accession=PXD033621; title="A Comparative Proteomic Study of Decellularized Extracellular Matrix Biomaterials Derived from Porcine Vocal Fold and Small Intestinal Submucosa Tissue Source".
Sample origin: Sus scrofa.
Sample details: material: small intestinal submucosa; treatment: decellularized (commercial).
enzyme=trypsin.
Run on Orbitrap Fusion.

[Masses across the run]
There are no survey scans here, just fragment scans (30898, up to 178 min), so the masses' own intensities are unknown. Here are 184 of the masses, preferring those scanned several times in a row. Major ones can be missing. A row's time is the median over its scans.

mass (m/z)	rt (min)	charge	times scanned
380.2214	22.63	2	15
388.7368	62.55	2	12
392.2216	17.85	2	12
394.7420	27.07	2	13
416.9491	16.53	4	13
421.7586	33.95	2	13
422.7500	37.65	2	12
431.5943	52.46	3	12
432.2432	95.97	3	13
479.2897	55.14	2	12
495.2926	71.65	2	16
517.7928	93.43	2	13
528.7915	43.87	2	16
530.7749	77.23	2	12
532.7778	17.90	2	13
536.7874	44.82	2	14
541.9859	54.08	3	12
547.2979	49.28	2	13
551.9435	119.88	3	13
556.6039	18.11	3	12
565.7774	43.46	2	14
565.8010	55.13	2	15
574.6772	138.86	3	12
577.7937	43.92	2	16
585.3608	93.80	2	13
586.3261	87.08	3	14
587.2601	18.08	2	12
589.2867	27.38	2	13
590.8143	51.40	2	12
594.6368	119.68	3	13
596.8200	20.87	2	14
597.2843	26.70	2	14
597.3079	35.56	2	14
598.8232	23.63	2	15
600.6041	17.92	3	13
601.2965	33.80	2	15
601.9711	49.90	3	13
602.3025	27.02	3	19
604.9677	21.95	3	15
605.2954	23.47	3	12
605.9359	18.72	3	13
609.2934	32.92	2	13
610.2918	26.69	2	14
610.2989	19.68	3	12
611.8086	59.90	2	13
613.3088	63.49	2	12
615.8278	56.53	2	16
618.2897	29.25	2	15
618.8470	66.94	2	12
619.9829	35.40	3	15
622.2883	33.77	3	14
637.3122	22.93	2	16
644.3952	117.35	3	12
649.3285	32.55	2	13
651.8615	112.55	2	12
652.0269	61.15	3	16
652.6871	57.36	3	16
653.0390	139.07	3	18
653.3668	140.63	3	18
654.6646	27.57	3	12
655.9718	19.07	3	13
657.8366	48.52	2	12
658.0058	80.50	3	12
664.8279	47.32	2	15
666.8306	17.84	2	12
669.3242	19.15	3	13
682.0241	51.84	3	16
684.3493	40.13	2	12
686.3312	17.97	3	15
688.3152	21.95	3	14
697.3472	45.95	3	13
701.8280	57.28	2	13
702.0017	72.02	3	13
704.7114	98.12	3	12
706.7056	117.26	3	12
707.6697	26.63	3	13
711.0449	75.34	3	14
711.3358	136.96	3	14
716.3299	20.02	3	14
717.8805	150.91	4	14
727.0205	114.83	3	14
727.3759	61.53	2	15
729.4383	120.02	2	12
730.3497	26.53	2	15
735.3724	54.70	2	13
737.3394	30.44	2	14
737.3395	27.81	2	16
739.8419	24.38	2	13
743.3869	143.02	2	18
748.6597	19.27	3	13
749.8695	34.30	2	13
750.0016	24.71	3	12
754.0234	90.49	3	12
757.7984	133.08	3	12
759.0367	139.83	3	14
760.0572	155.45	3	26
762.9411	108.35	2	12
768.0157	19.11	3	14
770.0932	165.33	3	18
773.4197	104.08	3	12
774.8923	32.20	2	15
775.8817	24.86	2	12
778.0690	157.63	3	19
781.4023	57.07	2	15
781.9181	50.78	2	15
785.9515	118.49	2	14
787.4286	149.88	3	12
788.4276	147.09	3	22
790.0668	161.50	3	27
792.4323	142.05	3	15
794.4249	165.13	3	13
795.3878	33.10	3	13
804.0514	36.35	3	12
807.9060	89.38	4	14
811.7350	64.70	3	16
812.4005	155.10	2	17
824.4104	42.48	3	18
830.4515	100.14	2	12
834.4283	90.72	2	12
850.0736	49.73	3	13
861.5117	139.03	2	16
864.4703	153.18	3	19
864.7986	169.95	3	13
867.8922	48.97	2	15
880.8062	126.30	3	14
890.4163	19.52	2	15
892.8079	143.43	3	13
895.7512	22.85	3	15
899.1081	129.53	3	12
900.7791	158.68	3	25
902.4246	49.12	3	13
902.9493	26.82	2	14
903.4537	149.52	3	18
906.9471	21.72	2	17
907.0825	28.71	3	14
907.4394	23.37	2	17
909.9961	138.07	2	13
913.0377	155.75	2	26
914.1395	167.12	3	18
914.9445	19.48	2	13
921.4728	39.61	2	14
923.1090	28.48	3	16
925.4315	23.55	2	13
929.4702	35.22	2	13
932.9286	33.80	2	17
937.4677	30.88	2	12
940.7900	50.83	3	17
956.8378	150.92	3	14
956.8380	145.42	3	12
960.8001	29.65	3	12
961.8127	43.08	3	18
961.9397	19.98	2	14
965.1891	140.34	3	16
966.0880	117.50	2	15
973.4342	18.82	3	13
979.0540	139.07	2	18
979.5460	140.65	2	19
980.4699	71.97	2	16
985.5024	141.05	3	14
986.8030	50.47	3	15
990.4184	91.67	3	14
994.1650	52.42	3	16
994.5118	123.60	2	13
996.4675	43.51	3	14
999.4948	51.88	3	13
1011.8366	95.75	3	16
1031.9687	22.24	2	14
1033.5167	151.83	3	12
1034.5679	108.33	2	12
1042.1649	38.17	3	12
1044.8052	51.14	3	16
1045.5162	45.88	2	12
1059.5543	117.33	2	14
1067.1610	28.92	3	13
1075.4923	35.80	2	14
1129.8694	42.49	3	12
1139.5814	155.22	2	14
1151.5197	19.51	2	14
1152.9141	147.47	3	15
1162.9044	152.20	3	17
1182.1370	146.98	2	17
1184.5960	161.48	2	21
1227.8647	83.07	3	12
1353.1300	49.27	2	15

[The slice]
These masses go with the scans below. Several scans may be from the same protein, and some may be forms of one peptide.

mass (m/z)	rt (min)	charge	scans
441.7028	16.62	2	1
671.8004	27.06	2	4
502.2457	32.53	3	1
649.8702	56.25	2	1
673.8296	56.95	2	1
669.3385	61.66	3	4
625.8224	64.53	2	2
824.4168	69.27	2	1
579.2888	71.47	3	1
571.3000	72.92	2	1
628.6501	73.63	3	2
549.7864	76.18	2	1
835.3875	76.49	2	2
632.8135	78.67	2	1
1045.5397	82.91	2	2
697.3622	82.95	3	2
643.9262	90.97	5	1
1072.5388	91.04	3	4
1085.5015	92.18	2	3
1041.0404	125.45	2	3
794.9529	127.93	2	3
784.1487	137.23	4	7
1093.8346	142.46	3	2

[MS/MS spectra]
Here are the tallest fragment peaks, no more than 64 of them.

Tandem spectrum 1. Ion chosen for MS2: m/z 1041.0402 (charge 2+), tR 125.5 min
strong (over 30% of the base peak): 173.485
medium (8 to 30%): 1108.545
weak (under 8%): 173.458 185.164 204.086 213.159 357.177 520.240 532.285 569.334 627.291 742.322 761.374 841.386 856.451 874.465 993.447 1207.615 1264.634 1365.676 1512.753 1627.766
Candidate: VILQDFTGVPAVVDFAAM[+31.9898]R
Certainty: 85%
What each peak is:
627.291: y5
742.322: y6
841.386: y7
1108.545: y10
1207.615: y11
1264.634: y12
1365.676: y13
1512.753: y14
1627.766: y15
213.159: b2
569.334: b5
874.465: b8
856.451: b8-H2O
185.164: a2
357.177: int. LQD

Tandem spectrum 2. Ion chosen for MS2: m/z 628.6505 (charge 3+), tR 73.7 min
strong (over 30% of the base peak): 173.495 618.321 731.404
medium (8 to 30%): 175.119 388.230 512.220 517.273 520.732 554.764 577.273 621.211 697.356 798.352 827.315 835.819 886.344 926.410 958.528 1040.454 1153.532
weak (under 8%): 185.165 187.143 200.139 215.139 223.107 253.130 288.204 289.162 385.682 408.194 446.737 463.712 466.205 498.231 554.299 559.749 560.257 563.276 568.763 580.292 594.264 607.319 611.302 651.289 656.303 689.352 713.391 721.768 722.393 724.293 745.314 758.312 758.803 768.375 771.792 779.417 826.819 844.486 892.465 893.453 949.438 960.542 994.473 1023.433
Candidate: GGDVHQGFQNLLTEVNR
Certainty: 99%
What each peak is:
175.119: y1
289.162: y2
388.230: y3
517.273: y4
618.321: y5
731.404: y6
844.486: y7
958.528: y8
466.205: b5
594.264: b6
651.289: b7
798.352: b8
926.410: b9
463.712: b9++
1040.454: b10
520.732: b10++
1153.532: b11
577.273: b11++
713.391: y6-H2O
1023.433: b10-NH3
512.220: b10-NH3++
568.763: b11-NH3++
187.143: int. LT-CO
215.139: int. LT

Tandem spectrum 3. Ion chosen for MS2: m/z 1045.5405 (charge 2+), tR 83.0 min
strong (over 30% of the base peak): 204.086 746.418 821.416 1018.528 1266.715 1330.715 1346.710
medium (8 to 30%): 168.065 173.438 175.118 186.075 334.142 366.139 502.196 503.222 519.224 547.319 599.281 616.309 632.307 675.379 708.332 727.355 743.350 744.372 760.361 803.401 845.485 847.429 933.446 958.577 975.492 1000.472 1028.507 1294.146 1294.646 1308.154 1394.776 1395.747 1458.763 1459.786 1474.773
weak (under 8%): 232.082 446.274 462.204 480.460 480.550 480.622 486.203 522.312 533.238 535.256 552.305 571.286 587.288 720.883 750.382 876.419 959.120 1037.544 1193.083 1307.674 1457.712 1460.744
Candidate: VAM[+31.9898]ANIQPQM[+15.9949]LVAGATSIAR
Certainty: 70%
Lower-ranked matches: VAM[+31.9898]ANIQP[+15.9949]QMLVAGATSIAR, 15%
The doubt is over which residue is modified.
What each peak is for the first candidate:
175.118: y1
446.274: y4
547.319: y5
675.379: y7
746.418: y8
845.485: y9
958.577: y10
1330.715: y13
1458.763: y14
334.142: b3
519.224: b5
632.307: b6
760.361: b7
1266.715: y13-CH4SO
1394.776: y14-CH4SO
720.883: y14-H2O++
502.196: b5-NH3
743.350: b7-NH3
462.204: int. M[+31.9898]ANI

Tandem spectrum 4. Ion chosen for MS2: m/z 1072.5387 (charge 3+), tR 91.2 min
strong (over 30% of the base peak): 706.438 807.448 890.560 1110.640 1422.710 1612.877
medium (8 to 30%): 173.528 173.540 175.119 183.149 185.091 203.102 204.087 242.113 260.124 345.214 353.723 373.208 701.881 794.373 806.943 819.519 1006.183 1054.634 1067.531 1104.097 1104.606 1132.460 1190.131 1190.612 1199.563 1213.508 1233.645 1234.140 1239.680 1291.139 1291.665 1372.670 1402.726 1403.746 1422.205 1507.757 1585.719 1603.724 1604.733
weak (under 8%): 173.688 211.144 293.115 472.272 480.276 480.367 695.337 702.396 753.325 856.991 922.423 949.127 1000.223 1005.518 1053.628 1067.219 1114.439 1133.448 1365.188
Candidate: TTGIVM[+31.9898]DSGDGVTHTVPIYEGYALPHAILR
Certainty: 90%
What each peak is:
175.119: y1
706.438: y6
353.723: y6++
819.519: y7
890.560: y8
1053.628: y9
1110.640: y10
1239.680: y11
1402.726: y12
701.881: y12++
1612.877: y14
806.943: y14++
1104.097: y20++
1190.131: y22++
1233.645: y23++
1291.139: y24++
1422.205: y26++
203.102: b2
260.124: b3
373.208: b4
472.272: b5
1603.724: b16
1372.670: b26++
345.214: y6-NH3++
185.091: b2-H2O
242.113: b3-H2O
1585.719: b16-H2O
183.149: int. PI-CO
211.144: int. PI
293.115: int. YE
807.448: y14++ isotope
1054.634: y9 isotope
1104.606: y20++ isotope
1234.140: y23++ isotope
1422.710: y26++ isotope
1604.733: b16 isotope

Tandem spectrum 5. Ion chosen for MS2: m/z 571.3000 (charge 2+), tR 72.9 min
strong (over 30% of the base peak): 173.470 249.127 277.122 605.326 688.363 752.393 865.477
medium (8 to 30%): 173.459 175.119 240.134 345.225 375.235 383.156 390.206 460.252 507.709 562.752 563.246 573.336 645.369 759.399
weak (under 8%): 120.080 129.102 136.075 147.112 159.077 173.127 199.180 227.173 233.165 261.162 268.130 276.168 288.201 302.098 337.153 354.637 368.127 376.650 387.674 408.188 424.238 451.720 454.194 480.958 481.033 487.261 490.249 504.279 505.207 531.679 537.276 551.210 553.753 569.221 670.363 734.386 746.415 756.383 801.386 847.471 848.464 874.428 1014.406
Candidate: M[+31.9898]LLFTEVTR
Certainty: 80%
What each peak is:
175.119: y1
276.168: y2
375.235: y3
504.279: y4
605.326: y5
752.393: y6
865.477: y7
277.122: b2
390.206: b3
537.276: b4
734.386: y6-H2O
847.471: y7-H2O
424.238: y7-H2O++
249.127: a2
199.180: int. LL-CO
227.173: int. LL
233.165: int. LF-CO
261.162: int. LF
120.080: imm. F

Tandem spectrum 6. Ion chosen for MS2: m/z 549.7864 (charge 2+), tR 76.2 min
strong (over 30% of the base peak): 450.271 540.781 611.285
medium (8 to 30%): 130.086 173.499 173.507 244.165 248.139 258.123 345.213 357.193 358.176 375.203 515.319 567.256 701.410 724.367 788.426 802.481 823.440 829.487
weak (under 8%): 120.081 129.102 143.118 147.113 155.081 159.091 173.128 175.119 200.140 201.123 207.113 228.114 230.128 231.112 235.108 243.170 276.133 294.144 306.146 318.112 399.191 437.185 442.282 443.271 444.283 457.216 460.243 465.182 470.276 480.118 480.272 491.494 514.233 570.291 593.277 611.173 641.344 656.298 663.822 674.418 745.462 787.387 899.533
Candidate: QFVIPGM[+31.9898]FK
Certainty: 90%
What each peak is:
147.113: y1
457.216: y3
514.233: y4
611.285: y5
306.146: y5++
724.367: y6
823.440: y7
276.133: b2
375.203: b3
129.102: y1-H2O
130.086: y1-NH3
258.123: b2-H2O
357.193: b3-H2O
358.176: b3-NH3
470.276: b4-H2O
787.387: b7-H2O
248.139: a2
540.781: parent-H2O++
155.081: int. PG
318.112: int. PGM[+31.9898]
465.182: int. PGM[+31.9898]F
120.081: imm. F

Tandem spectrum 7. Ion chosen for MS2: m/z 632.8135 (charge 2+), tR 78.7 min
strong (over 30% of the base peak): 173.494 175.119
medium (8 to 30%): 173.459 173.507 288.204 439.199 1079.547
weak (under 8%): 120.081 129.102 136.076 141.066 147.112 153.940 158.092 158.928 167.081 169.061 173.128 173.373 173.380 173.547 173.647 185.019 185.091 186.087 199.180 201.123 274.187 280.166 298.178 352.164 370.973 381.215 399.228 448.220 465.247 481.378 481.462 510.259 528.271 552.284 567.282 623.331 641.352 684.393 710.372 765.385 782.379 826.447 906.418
Candidate: ANPSLTELC[+47.9847]LR
Certainty: 90%
What each peak is:
175.119: y1
288.204: y2
439.199: y3
552.284: y4
782.379: y6
1079.547: y9
186.087: b2
826.447: b8
169.061: b2-NH3
352.164: b4-H2O
465.247: b5-H2O
567.282: b6-NH3
158.092: a2
167.081: int. PS-H2O
173.128: int. SL-CO
185.091: int. PS
201.123: int. SL
280.166: int. PSL-H2O
298.178: int. PSL
399.228: int. PSLT
528.271: int. PSLTE
641.352: int. PSLTEL

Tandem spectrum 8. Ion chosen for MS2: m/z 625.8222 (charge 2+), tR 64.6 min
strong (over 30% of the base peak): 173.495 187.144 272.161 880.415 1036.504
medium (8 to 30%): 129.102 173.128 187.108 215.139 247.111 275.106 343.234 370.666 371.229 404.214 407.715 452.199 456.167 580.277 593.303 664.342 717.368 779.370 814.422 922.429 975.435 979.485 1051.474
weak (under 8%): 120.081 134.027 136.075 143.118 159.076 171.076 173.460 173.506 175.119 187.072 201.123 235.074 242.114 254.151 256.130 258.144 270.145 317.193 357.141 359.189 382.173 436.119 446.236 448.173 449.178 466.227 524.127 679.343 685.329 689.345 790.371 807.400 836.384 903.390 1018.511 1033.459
Candidate: TLGVTDAFEAAR
Certainty: 99%
What each peak is:
175.119: y1
317.193: y3
446.236: y4
593.303: y5
664.342: y6
779.370: y7
880.415: y8
979.485: y9
1036.504: y10
215.139: b2
272.161: b3
371.229: b4
254.151: b3-H2O
187.144: a2
343.234: a4
159.076: int. DA-CO
173.128: int. VT-CO
187.072: int. DA
201.123: int. VT
258.144: int. GVT
120.081: imm. F

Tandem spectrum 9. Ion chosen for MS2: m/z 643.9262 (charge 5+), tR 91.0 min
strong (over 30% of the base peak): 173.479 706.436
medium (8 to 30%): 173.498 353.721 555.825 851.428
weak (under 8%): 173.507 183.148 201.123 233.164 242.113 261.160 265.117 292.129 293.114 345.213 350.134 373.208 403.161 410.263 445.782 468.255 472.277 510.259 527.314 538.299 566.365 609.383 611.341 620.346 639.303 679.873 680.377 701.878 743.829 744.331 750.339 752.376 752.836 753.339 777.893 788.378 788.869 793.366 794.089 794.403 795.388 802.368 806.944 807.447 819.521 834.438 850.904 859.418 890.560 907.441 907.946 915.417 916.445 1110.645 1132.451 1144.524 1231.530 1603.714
Same neutral mass as scan 4, in a different charge state and at about the same time. Recurring here: scan 4's b16, y6, y6++, y7, y8, y10, y12++ and y14++.
Candidate: TTGIVM[+31.9898]DSGDGVTHTVPIYEGYALPHAILR
Certainty: 85%
What each peak is:
609.383: y5
706.436: y6
353.721: y6++
819.521: y7
410.263: y7++
890.560: y8
445.782: y8++
527.314: y9++
1110.645: y10
555.825: y10++
620.346: y11++
701.878: y12++
468.255: y12+++
806.944: y14++
538.299: y14+++
373.208: b4
472.277: b5
750.339: b7
752.836: b15++
1603.714: b16
802.368: b16++
907.441: b18++
345.213: y6-NH3++
611.341: y11-H2O++
242.113: b3-H2O
743.829: b15-H2O++
793.366: b16-H2O++
292.129: int. GYA
350.134: int. YEG
744.331: b15-H2O++ isotope
753.339: b15++ isotope
807.447: y14++ isotope
907.946: b18++ isotope

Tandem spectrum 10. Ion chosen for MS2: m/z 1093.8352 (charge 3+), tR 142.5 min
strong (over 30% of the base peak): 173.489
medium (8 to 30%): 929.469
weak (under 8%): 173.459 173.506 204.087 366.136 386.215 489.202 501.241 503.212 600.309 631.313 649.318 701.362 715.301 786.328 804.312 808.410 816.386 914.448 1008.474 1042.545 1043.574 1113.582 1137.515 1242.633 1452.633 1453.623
Candidate: SLGYDLP[+15.9949]M[+15.9949]VEEGEPDPEFEAILDTVDPNR
Certainty: 75%
What each peak is:
386.215: y3
501.241: y4
600.309: y5
701.362: y6
816.386: y7
929.469: y8
1042.545: y9
1113.582: y10
1242.633: y11
808.410: y14++
914.448: y16++
649.318: b6
1008.474: b9
1137.515: b10
1452.633: b13
631.313: b6-H2O
489.202: int. DLP[+15.9949]M[+15.9949]
503.212: int. PEFE

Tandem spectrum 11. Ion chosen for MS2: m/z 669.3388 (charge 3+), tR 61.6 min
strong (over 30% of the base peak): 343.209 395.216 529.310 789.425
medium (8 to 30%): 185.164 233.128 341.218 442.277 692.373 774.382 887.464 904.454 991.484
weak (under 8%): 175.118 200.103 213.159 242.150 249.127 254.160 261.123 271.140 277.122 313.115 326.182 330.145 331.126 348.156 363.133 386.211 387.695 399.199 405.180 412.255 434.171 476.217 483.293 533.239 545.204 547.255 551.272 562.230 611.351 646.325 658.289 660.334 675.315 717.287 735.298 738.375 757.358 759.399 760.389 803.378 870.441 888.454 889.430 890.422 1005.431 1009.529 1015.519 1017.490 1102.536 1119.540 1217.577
Candidate: LVQAAQM[+31.9898]LQSDPYSVPAR
Certainty: 90%
What each peak is:
175.118: y1
343.209: y3
442.277: y4
529.310: y5
692.373: y6
789.425: y7
395.216: y7++
904.454: y8
991.484: y9
1119.540: y10
213.159: b2
341.218: b3
412.255: b4
483.293: b5
611.351: b6
774.382: b7
887.464: b8
1015.519: b9
1217.577: b11
326.182: y3-NH3
386.211: y7-H2O++
551.272: y10-H2O++
757.358: b7-NH3
870.441: b8-NH3
185.164: a2
200.103: int. QA
233.128: int. PY-CO
242.150: int. LQ
249.127: int. M[+31.9898]L-CO
261.123: int. PY
271.140: int. QAA
277.122: int. M[+31.9898]L
313.115: int. QSD-H2O
330.145: int. PYS-H2O
331.126: int. QSD
348.156: int. PYS
363.133: int. AQM[+31.9898]
399.199: int. QAAQ
405.180: int. QM[+31.9898]L
434.171: int. AAQM[+31.9898]
476.217: int. AQM[+31.9898]L
533.239: int. QM[+31.9898]LQ

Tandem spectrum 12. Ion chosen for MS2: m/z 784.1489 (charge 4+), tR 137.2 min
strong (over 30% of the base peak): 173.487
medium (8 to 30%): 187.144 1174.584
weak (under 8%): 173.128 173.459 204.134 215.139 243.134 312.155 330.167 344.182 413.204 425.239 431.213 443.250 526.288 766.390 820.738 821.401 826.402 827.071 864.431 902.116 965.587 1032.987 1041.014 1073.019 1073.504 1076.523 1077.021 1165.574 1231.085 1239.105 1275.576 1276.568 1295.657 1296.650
Candidate: TIESILEPVAQQISHLVIM[+15.9949]H[+15.9949]EEGEVDGK
Certainty: 20%
Lower-ranked matches: TIESILEPVAQQISH[+15.9949]LVIM[+15.9949]HEEGEVDGK, 10%
The doubt is over which residue is modified.
What each peak is for the first candidate:
204.134: y2
1275.576: y11
1041.014: y18++
1076.523: y19++
1174.584: y21++
1239.105: y22++
826.402: y22+++
1295.657: y23++
215.139: b2
344.182: b3
431.213: b4
1165.574: y21-H2O++
413.204: b4-H2O
526.288: b5-H2O
187.144: a2
312.155: int. IES-H2O
330.167: int. IES
443.250: int. IESI
1077.021: y19++ isotope
1276.568: y11 isotope

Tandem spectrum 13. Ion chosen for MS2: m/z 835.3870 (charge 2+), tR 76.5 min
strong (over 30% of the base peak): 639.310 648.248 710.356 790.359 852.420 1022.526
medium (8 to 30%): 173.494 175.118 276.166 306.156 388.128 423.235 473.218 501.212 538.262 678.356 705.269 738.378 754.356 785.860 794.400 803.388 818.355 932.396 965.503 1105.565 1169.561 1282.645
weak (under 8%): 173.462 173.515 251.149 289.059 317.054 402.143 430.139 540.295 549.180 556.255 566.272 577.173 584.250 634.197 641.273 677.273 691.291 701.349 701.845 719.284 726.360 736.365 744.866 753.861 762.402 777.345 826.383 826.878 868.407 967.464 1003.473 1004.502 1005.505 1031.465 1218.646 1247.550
Candidate: unidentified

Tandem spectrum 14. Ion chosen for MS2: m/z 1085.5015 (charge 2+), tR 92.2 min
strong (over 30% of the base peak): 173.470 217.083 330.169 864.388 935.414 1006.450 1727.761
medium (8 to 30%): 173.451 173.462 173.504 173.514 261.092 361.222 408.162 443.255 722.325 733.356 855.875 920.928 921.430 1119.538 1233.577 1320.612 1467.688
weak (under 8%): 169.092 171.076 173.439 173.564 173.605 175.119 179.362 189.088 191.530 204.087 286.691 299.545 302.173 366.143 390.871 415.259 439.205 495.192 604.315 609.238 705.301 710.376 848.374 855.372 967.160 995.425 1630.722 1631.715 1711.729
Candidate: SEIIPM[+31.9898]FSNLASDEQDSVR
Certainty: 90%
What each peak is:
175.119: y1
361.222: y3
604.315: y5
733.356: y6
848.374: y7
935.414: y8
1006.450: y9
1119.538: y10
1233.577: y11
1320.612: y12
1467.688: y13
1630.722: y14
1727.761: y15
864.388: y15++
920.928: y16++
217.083: b2
330.169: b3
443.255: b4
855.372: y15-H2O++
855.875: y15-NH3++
189.088: a2
302.173: a3
415.259: a4
261.092: int. PM[+31.9898]
408.162: int. PM[+31.9898]F
495.192: int. PM[+31.9898]FS
609.238: int. PM[+31.9898]FSN
722.325: int. PM[+31.9898]FSNL
921.430: y16++ isotope
1631.715: y14 isotope

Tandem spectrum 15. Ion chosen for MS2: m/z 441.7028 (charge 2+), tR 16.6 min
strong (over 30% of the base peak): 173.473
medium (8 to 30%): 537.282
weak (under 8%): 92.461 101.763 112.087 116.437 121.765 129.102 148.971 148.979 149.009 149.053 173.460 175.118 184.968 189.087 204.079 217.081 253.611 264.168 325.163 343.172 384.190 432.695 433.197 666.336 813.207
Candidate: DTEAM[+31.9898]KR
Certainty: 90%
What each peak is:
175.118: y1
537.282: y4
666.336: y5
384.190: y6++
217.081: b2
189.087: a2
432.695: parent-H2O++
433.197: parent-NH3++
112.087: imm. R-NH3

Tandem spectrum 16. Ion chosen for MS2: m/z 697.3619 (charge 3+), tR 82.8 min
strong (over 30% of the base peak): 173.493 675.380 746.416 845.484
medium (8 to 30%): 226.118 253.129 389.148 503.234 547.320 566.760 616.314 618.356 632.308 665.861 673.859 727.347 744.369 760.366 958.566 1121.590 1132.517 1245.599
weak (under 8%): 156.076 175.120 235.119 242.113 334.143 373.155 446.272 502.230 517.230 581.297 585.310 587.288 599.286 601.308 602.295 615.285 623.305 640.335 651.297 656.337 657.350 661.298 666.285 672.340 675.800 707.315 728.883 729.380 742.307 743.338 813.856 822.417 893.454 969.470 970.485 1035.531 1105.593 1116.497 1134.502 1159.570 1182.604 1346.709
Candidate: VAM[+15.9949]ANIQPQM[+31.9898]LVAGATSIAR
Certainty: 90%
What each peak is:
175.120: y1
446.272: y4
547.320: y5
618.356: y6
675.380: y7
746.416: y8
845.484: y9
958.566: y10
1121.590: y11
1346.709: y13
673.859: y13++
503.234: b5
616.314: b6
744.369: b7
1132.517: b10
1245.599: b11
728.883: y14-H2O++
599.286: b6-NH3
727.347: b7-NH3
226.118: int. QP
389.148: int. PQM[+31.9898]
502.230: int. PQM[+31.9898]L
672.340: int. PQM[+31.9898]LVA
729.380: y14-H2O++ isotope

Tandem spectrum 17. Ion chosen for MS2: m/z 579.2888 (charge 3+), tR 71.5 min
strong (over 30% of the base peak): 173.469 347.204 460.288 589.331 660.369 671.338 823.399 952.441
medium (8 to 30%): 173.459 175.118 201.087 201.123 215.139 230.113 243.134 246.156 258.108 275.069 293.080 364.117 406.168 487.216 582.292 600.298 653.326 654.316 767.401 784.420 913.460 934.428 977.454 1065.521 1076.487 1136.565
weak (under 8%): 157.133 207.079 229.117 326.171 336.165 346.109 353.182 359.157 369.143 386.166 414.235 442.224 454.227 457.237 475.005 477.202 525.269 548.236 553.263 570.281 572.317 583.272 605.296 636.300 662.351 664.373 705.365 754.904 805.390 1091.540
Candidate: TQEQLALEM[+31.9898]AELTAR
Certainty: 90%
What each peak is:
175.118: y1
246.156: y2
347.204: y3
460.288: y4
589.331: y5
660.369: y6
823.399: y7
952.441: y8
1065.521: y9
1136.565: y10
230.113: b2
359.157: b3
487.216: b4
600.298: b5
671.338: b6
784.420: b7
913.460: b8
1076.487: b9
805.390: y7-H2O
934.428: y8-H2O
582.292: b5-H2O
583.272: b5-NH3
653.326: b6-H2O
654.316: b6-NH3
767.401: b7-NH3
201.087: int. AE
215.139: int. LT
243.134: int. LE
258.108: int. QE
275.069: int. EM[+31.9898]-H2O
293.080: int. EM[+31.9898]
346.109: int. EM[+31.9898]A-H2O
364.117: int. EM[+31.9898]A
386.166: int. QEQ
406.168: int. LEM[+31.9898]
477.202: int. ALEM[+31.9898]

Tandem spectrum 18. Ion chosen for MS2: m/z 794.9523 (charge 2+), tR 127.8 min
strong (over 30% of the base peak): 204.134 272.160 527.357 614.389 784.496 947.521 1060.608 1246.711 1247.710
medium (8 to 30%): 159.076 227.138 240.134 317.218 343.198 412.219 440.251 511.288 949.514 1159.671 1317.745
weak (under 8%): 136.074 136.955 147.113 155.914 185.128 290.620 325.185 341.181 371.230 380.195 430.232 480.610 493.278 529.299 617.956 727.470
Candidate: SALASVIM[+31.9898]GLSPILGK
Certainty: 90%
What each peak is:
147.113: y1
204.134: y2
317.218: y3
527.357: y5
614.389: y6
727.470: y7
784.496: y8
947.521: y9
1060.608: y10
1159.671: y11
1246.711: y12
1317.745: y13
159.076: b2
272.160: b3
343.198: b4
430.232: b5
529.299: b6
325.185: b4-H2O
412.219: b5-H2O
511.288: b6-H2O
185.128: int. AL
371.230: int. LASV
1247.710: y12 isotope

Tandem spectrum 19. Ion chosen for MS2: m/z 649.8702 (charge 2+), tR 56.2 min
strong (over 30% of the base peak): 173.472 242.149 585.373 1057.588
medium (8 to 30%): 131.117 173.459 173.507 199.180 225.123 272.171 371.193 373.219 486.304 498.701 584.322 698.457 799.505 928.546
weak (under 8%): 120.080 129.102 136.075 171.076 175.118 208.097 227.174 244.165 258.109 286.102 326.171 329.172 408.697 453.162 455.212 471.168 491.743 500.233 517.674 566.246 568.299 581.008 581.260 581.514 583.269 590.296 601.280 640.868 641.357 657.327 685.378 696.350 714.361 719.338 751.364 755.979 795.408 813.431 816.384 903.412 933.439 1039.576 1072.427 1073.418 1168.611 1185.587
Candidate: LQEETLVITPR
Certainty: 99%
What each peak is:
175.118: y1
272.171: y2
373.219: y3
486.304: y4
585.373: y5
698.457: y6
799.505: y7
928.546: y8
1057.588: y9
242.149: b2
371.193: b3
500.233: b4
601.280: b5
714.361: b6
813.431: b7
1039.576: y9-H2O
1168.611: y10-NH3
584.322: y10-H2O++
225.123: b2-NH3
583.269: b5-H2O
696.350: b6-H2O
640.868: parent-H2O++
641.357: parent-NH3++
258.109: int. QE

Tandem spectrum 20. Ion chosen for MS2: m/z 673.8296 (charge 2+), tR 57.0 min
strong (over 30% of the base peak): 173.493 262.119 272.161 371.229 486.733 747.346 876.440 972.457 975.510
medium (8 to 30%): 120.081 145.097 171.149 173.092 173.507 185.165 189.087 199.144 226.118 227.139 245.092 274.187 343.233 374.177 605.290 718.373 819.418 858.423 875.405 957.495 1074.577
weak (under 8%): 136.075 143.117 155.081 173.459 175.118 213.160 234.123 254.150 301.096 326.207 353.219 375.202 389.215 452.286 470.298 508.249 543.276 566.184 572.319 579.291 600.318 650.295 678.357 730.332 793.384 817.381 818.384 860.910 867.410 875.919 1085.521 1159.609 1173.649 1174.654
Candidate: FNIPGAPPASM[+31.9898]GR
Certainty: 85%
What each peak is:
175.118: y1
650.295: y6
747.346: y7
374.177: y7++
818.384: y8
875.405: y9
972.457: y10
486.733: y10++
543.276: y11++
262.119: b2
375.202: b3
600.318: b6
245.092: b2-NH3
234.123: a2
572.319: a6
226.118: int. PGA
120.081: imm. F

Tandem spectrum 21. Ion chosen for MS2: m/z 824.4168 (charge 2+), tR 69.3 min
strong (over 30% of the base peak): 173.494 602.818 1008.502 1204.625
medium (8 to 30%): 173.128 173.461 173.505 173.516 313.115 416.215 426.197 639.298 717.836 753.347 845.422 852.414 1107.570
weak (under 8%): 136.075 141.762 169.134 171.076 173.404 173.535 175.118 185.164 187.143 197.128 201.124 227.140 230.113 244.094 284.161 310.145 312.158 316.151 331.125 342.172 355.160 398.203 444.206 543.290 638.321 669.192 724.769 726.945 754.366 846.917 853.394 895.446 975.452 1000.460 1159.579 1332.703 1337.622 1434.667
Candidate: SLDGAPVGVVDQSLM[+31.9898]K
Certainty: 90%
What each peak is:
310.145: y2
638.321: y5
753.347: y6
852.414: y7
1008.502: y9
1107.570: y10
1204.625: y11
602.818: y11++
1332.703: y13
201.124: b2
316.151: b3
444.206: b5
355.160: b4-H2O
426.197: b5-H2O
173.128: a2
416.215: a5
169.134: int. PV-CO
197.128: int. PV
244.094: int. DQ
313.115: int. DQS-H2O
331.125: int. DQS

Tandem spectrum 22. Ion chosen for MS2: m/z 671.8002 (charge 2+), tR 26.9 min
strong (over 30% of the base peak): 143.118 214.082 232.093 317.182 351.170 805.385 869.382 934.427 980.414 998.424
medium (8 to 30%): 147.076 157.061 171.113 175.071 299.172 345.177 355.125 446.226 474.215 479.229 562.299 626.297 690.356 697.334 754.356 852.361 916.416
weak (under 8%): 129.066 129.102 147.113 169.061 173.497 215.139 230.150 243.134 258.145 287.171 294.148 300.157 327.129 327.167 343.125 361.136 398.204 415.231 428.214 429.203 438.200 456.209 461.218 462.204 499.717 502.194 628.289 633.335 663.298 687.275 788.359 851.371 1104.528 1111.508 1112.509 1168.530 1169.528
Candidate: none found

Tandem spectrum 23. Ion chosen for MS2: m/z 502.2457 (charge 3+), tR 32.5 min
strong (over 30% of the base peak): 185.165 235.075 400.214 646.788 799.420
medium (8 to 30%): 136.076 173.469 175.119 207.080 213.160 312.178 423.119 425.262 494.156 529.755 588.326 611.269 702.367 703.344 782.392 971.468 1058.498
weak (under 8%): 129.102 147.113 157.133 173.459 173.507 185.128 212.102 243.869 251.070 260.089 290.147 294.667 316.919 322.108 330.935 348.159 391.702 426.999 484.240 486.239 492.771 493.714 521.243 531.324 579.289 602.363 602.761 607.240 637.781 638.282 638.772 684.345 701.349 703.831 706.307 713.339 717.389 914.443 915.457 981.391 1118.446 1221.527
Candidate: VLAM[+31.9898]SGDPNYLHR
Certainty: 90%
What each peak is:
175.119: y1
312.178: y2
425.262: y3
588.326: y4
294.667: y4++
702.367: y5
799.420: y6
400.214: y6++
914.443: y7
971.468: y8
486.239: y8++
1058.498: y9
529.755: y9++
1221.527: y10
611.269: y10++
646.788: y11++
213.160: b2
706.307: b7
782.392: y6-NH3
391.702: y6-NH3++
521.243: y9-NH3++
602.761: y10-NH3++
637.781: y11-H2O++
185.165: a2
157.133: int. LA-CO
185.128: int. LA
207.080: int. AM[+31.9898]-CO
212.102: int. PN
235.075: int. AM[+31.9898]
251.070: int. M[+31.9898]S
260.089: int. SGD
322.108: int. AM[+31.9898]S
348.159: int. LAM[+31.9898]
423.119: int. M[+31.9898]SGD
136.076: imm. Y

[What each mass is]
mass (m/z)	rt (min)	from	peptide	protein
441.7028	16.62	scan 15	DTEAM[+31.9898]KR	VCL
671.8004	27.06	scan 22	unlabelled	-
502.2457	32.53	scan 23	VLAM[+31.9898]SGDPNYLHR	PPP2R1A
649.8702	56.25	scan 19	LQEETLVITPR	VIL1
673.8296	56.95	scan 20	FNIPGAPPASM[+31.9898]GR	GDI2
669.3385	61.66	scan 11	LVQAAQM[+31.9898]LQSDPYSVPAR	VCL
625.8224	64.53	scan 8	TLGVTDAFEAAR	SERPINB6
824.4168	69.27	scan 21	SLDGAPVGVVDQSLM[+31.9898]K	EPB41L2
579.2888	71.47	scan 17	TQEQLALEM[+31.9898]AELTAR	MSN
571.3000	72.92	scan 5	M[+31.9898]LLFTEVTR (uncertain)	GDI2, if the peptide is right
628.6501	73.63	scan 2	GGDVHQGFQNLLTEVNR	SERPINB6
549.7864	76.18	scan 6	QFVIPGM[+31.9898]FK	ACO1
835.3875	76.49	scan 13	unlabelled	-
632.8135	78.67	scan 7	ANPSLTELC[+47.9847]LR	RNH1
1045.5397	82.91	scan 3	VAM[+31.9898]ANIQPQM[+15.9949]LVAGATSIAR (site uncertain)	VCL
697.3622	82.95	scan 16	VAM[+15.9949]ANIQPQM[+31.9898]LVAGATSIAR	VCL
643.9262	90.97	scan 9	TTGIVM[+31.9898]DSGDGVTHTVPIYEGYALPHAILR	ACTB
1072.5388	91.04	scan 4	TTGIVM[+31.9898]DSGDGVTHTVPIYEGYALPHAILR	ACTB
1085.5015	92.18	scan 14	SEIIPM[+31.9898]FSNLASDEQDSVR	PPP2R1A
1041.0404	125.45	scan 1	VILQDFTGVPAVVDFAAM[+31.9898]R	ACO1
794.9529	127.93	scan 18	SALASVIM[+31.9898]GLSPILGK	PPP2R1A
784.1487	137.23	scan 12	TIESILEPVAQQISHLVIM[+15.9949]H[+15.9949]EEGEVDGK (only a guess)	VCL, if the peptide is right
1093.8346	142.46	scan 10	SLGYDLP[+15.9949]M[+15.9949]VEEGEPDPEFEAILDTVDPNR (uncertain)	SPTAN1, if the peptide is right

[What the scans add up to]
- Scans 1 and 6: 2 peptides of Cytoplasmic aconitate hydratase (ACO1, A0A8D1WH67). These scans cover residues 83-101 and 602-610 of its 919 residues.
- Scans 2 and 8: 2 peptides of Serpin B6 (SERPINB6, A0A286ZRF3). These scans cover residues 90-106 and 313-324 of its 402 residues.
- Scans 3, 11, 15 and 16: 3 peptides of Vinculin (VCL, P26234). These scans cover residues 88-105, 263-269 and 740-759 of its 1135 residues. Scan 12 may belong here too.
- Scans 14, 18 and 23: 3 peptides of Serine/threonine-protein phosphatase 2A 65 kDa regulatory subunit A alpha isoform (PPP2R1A, P54612). These scans cover residues 203-221, 343-358 and 486-498 of its 589 residues.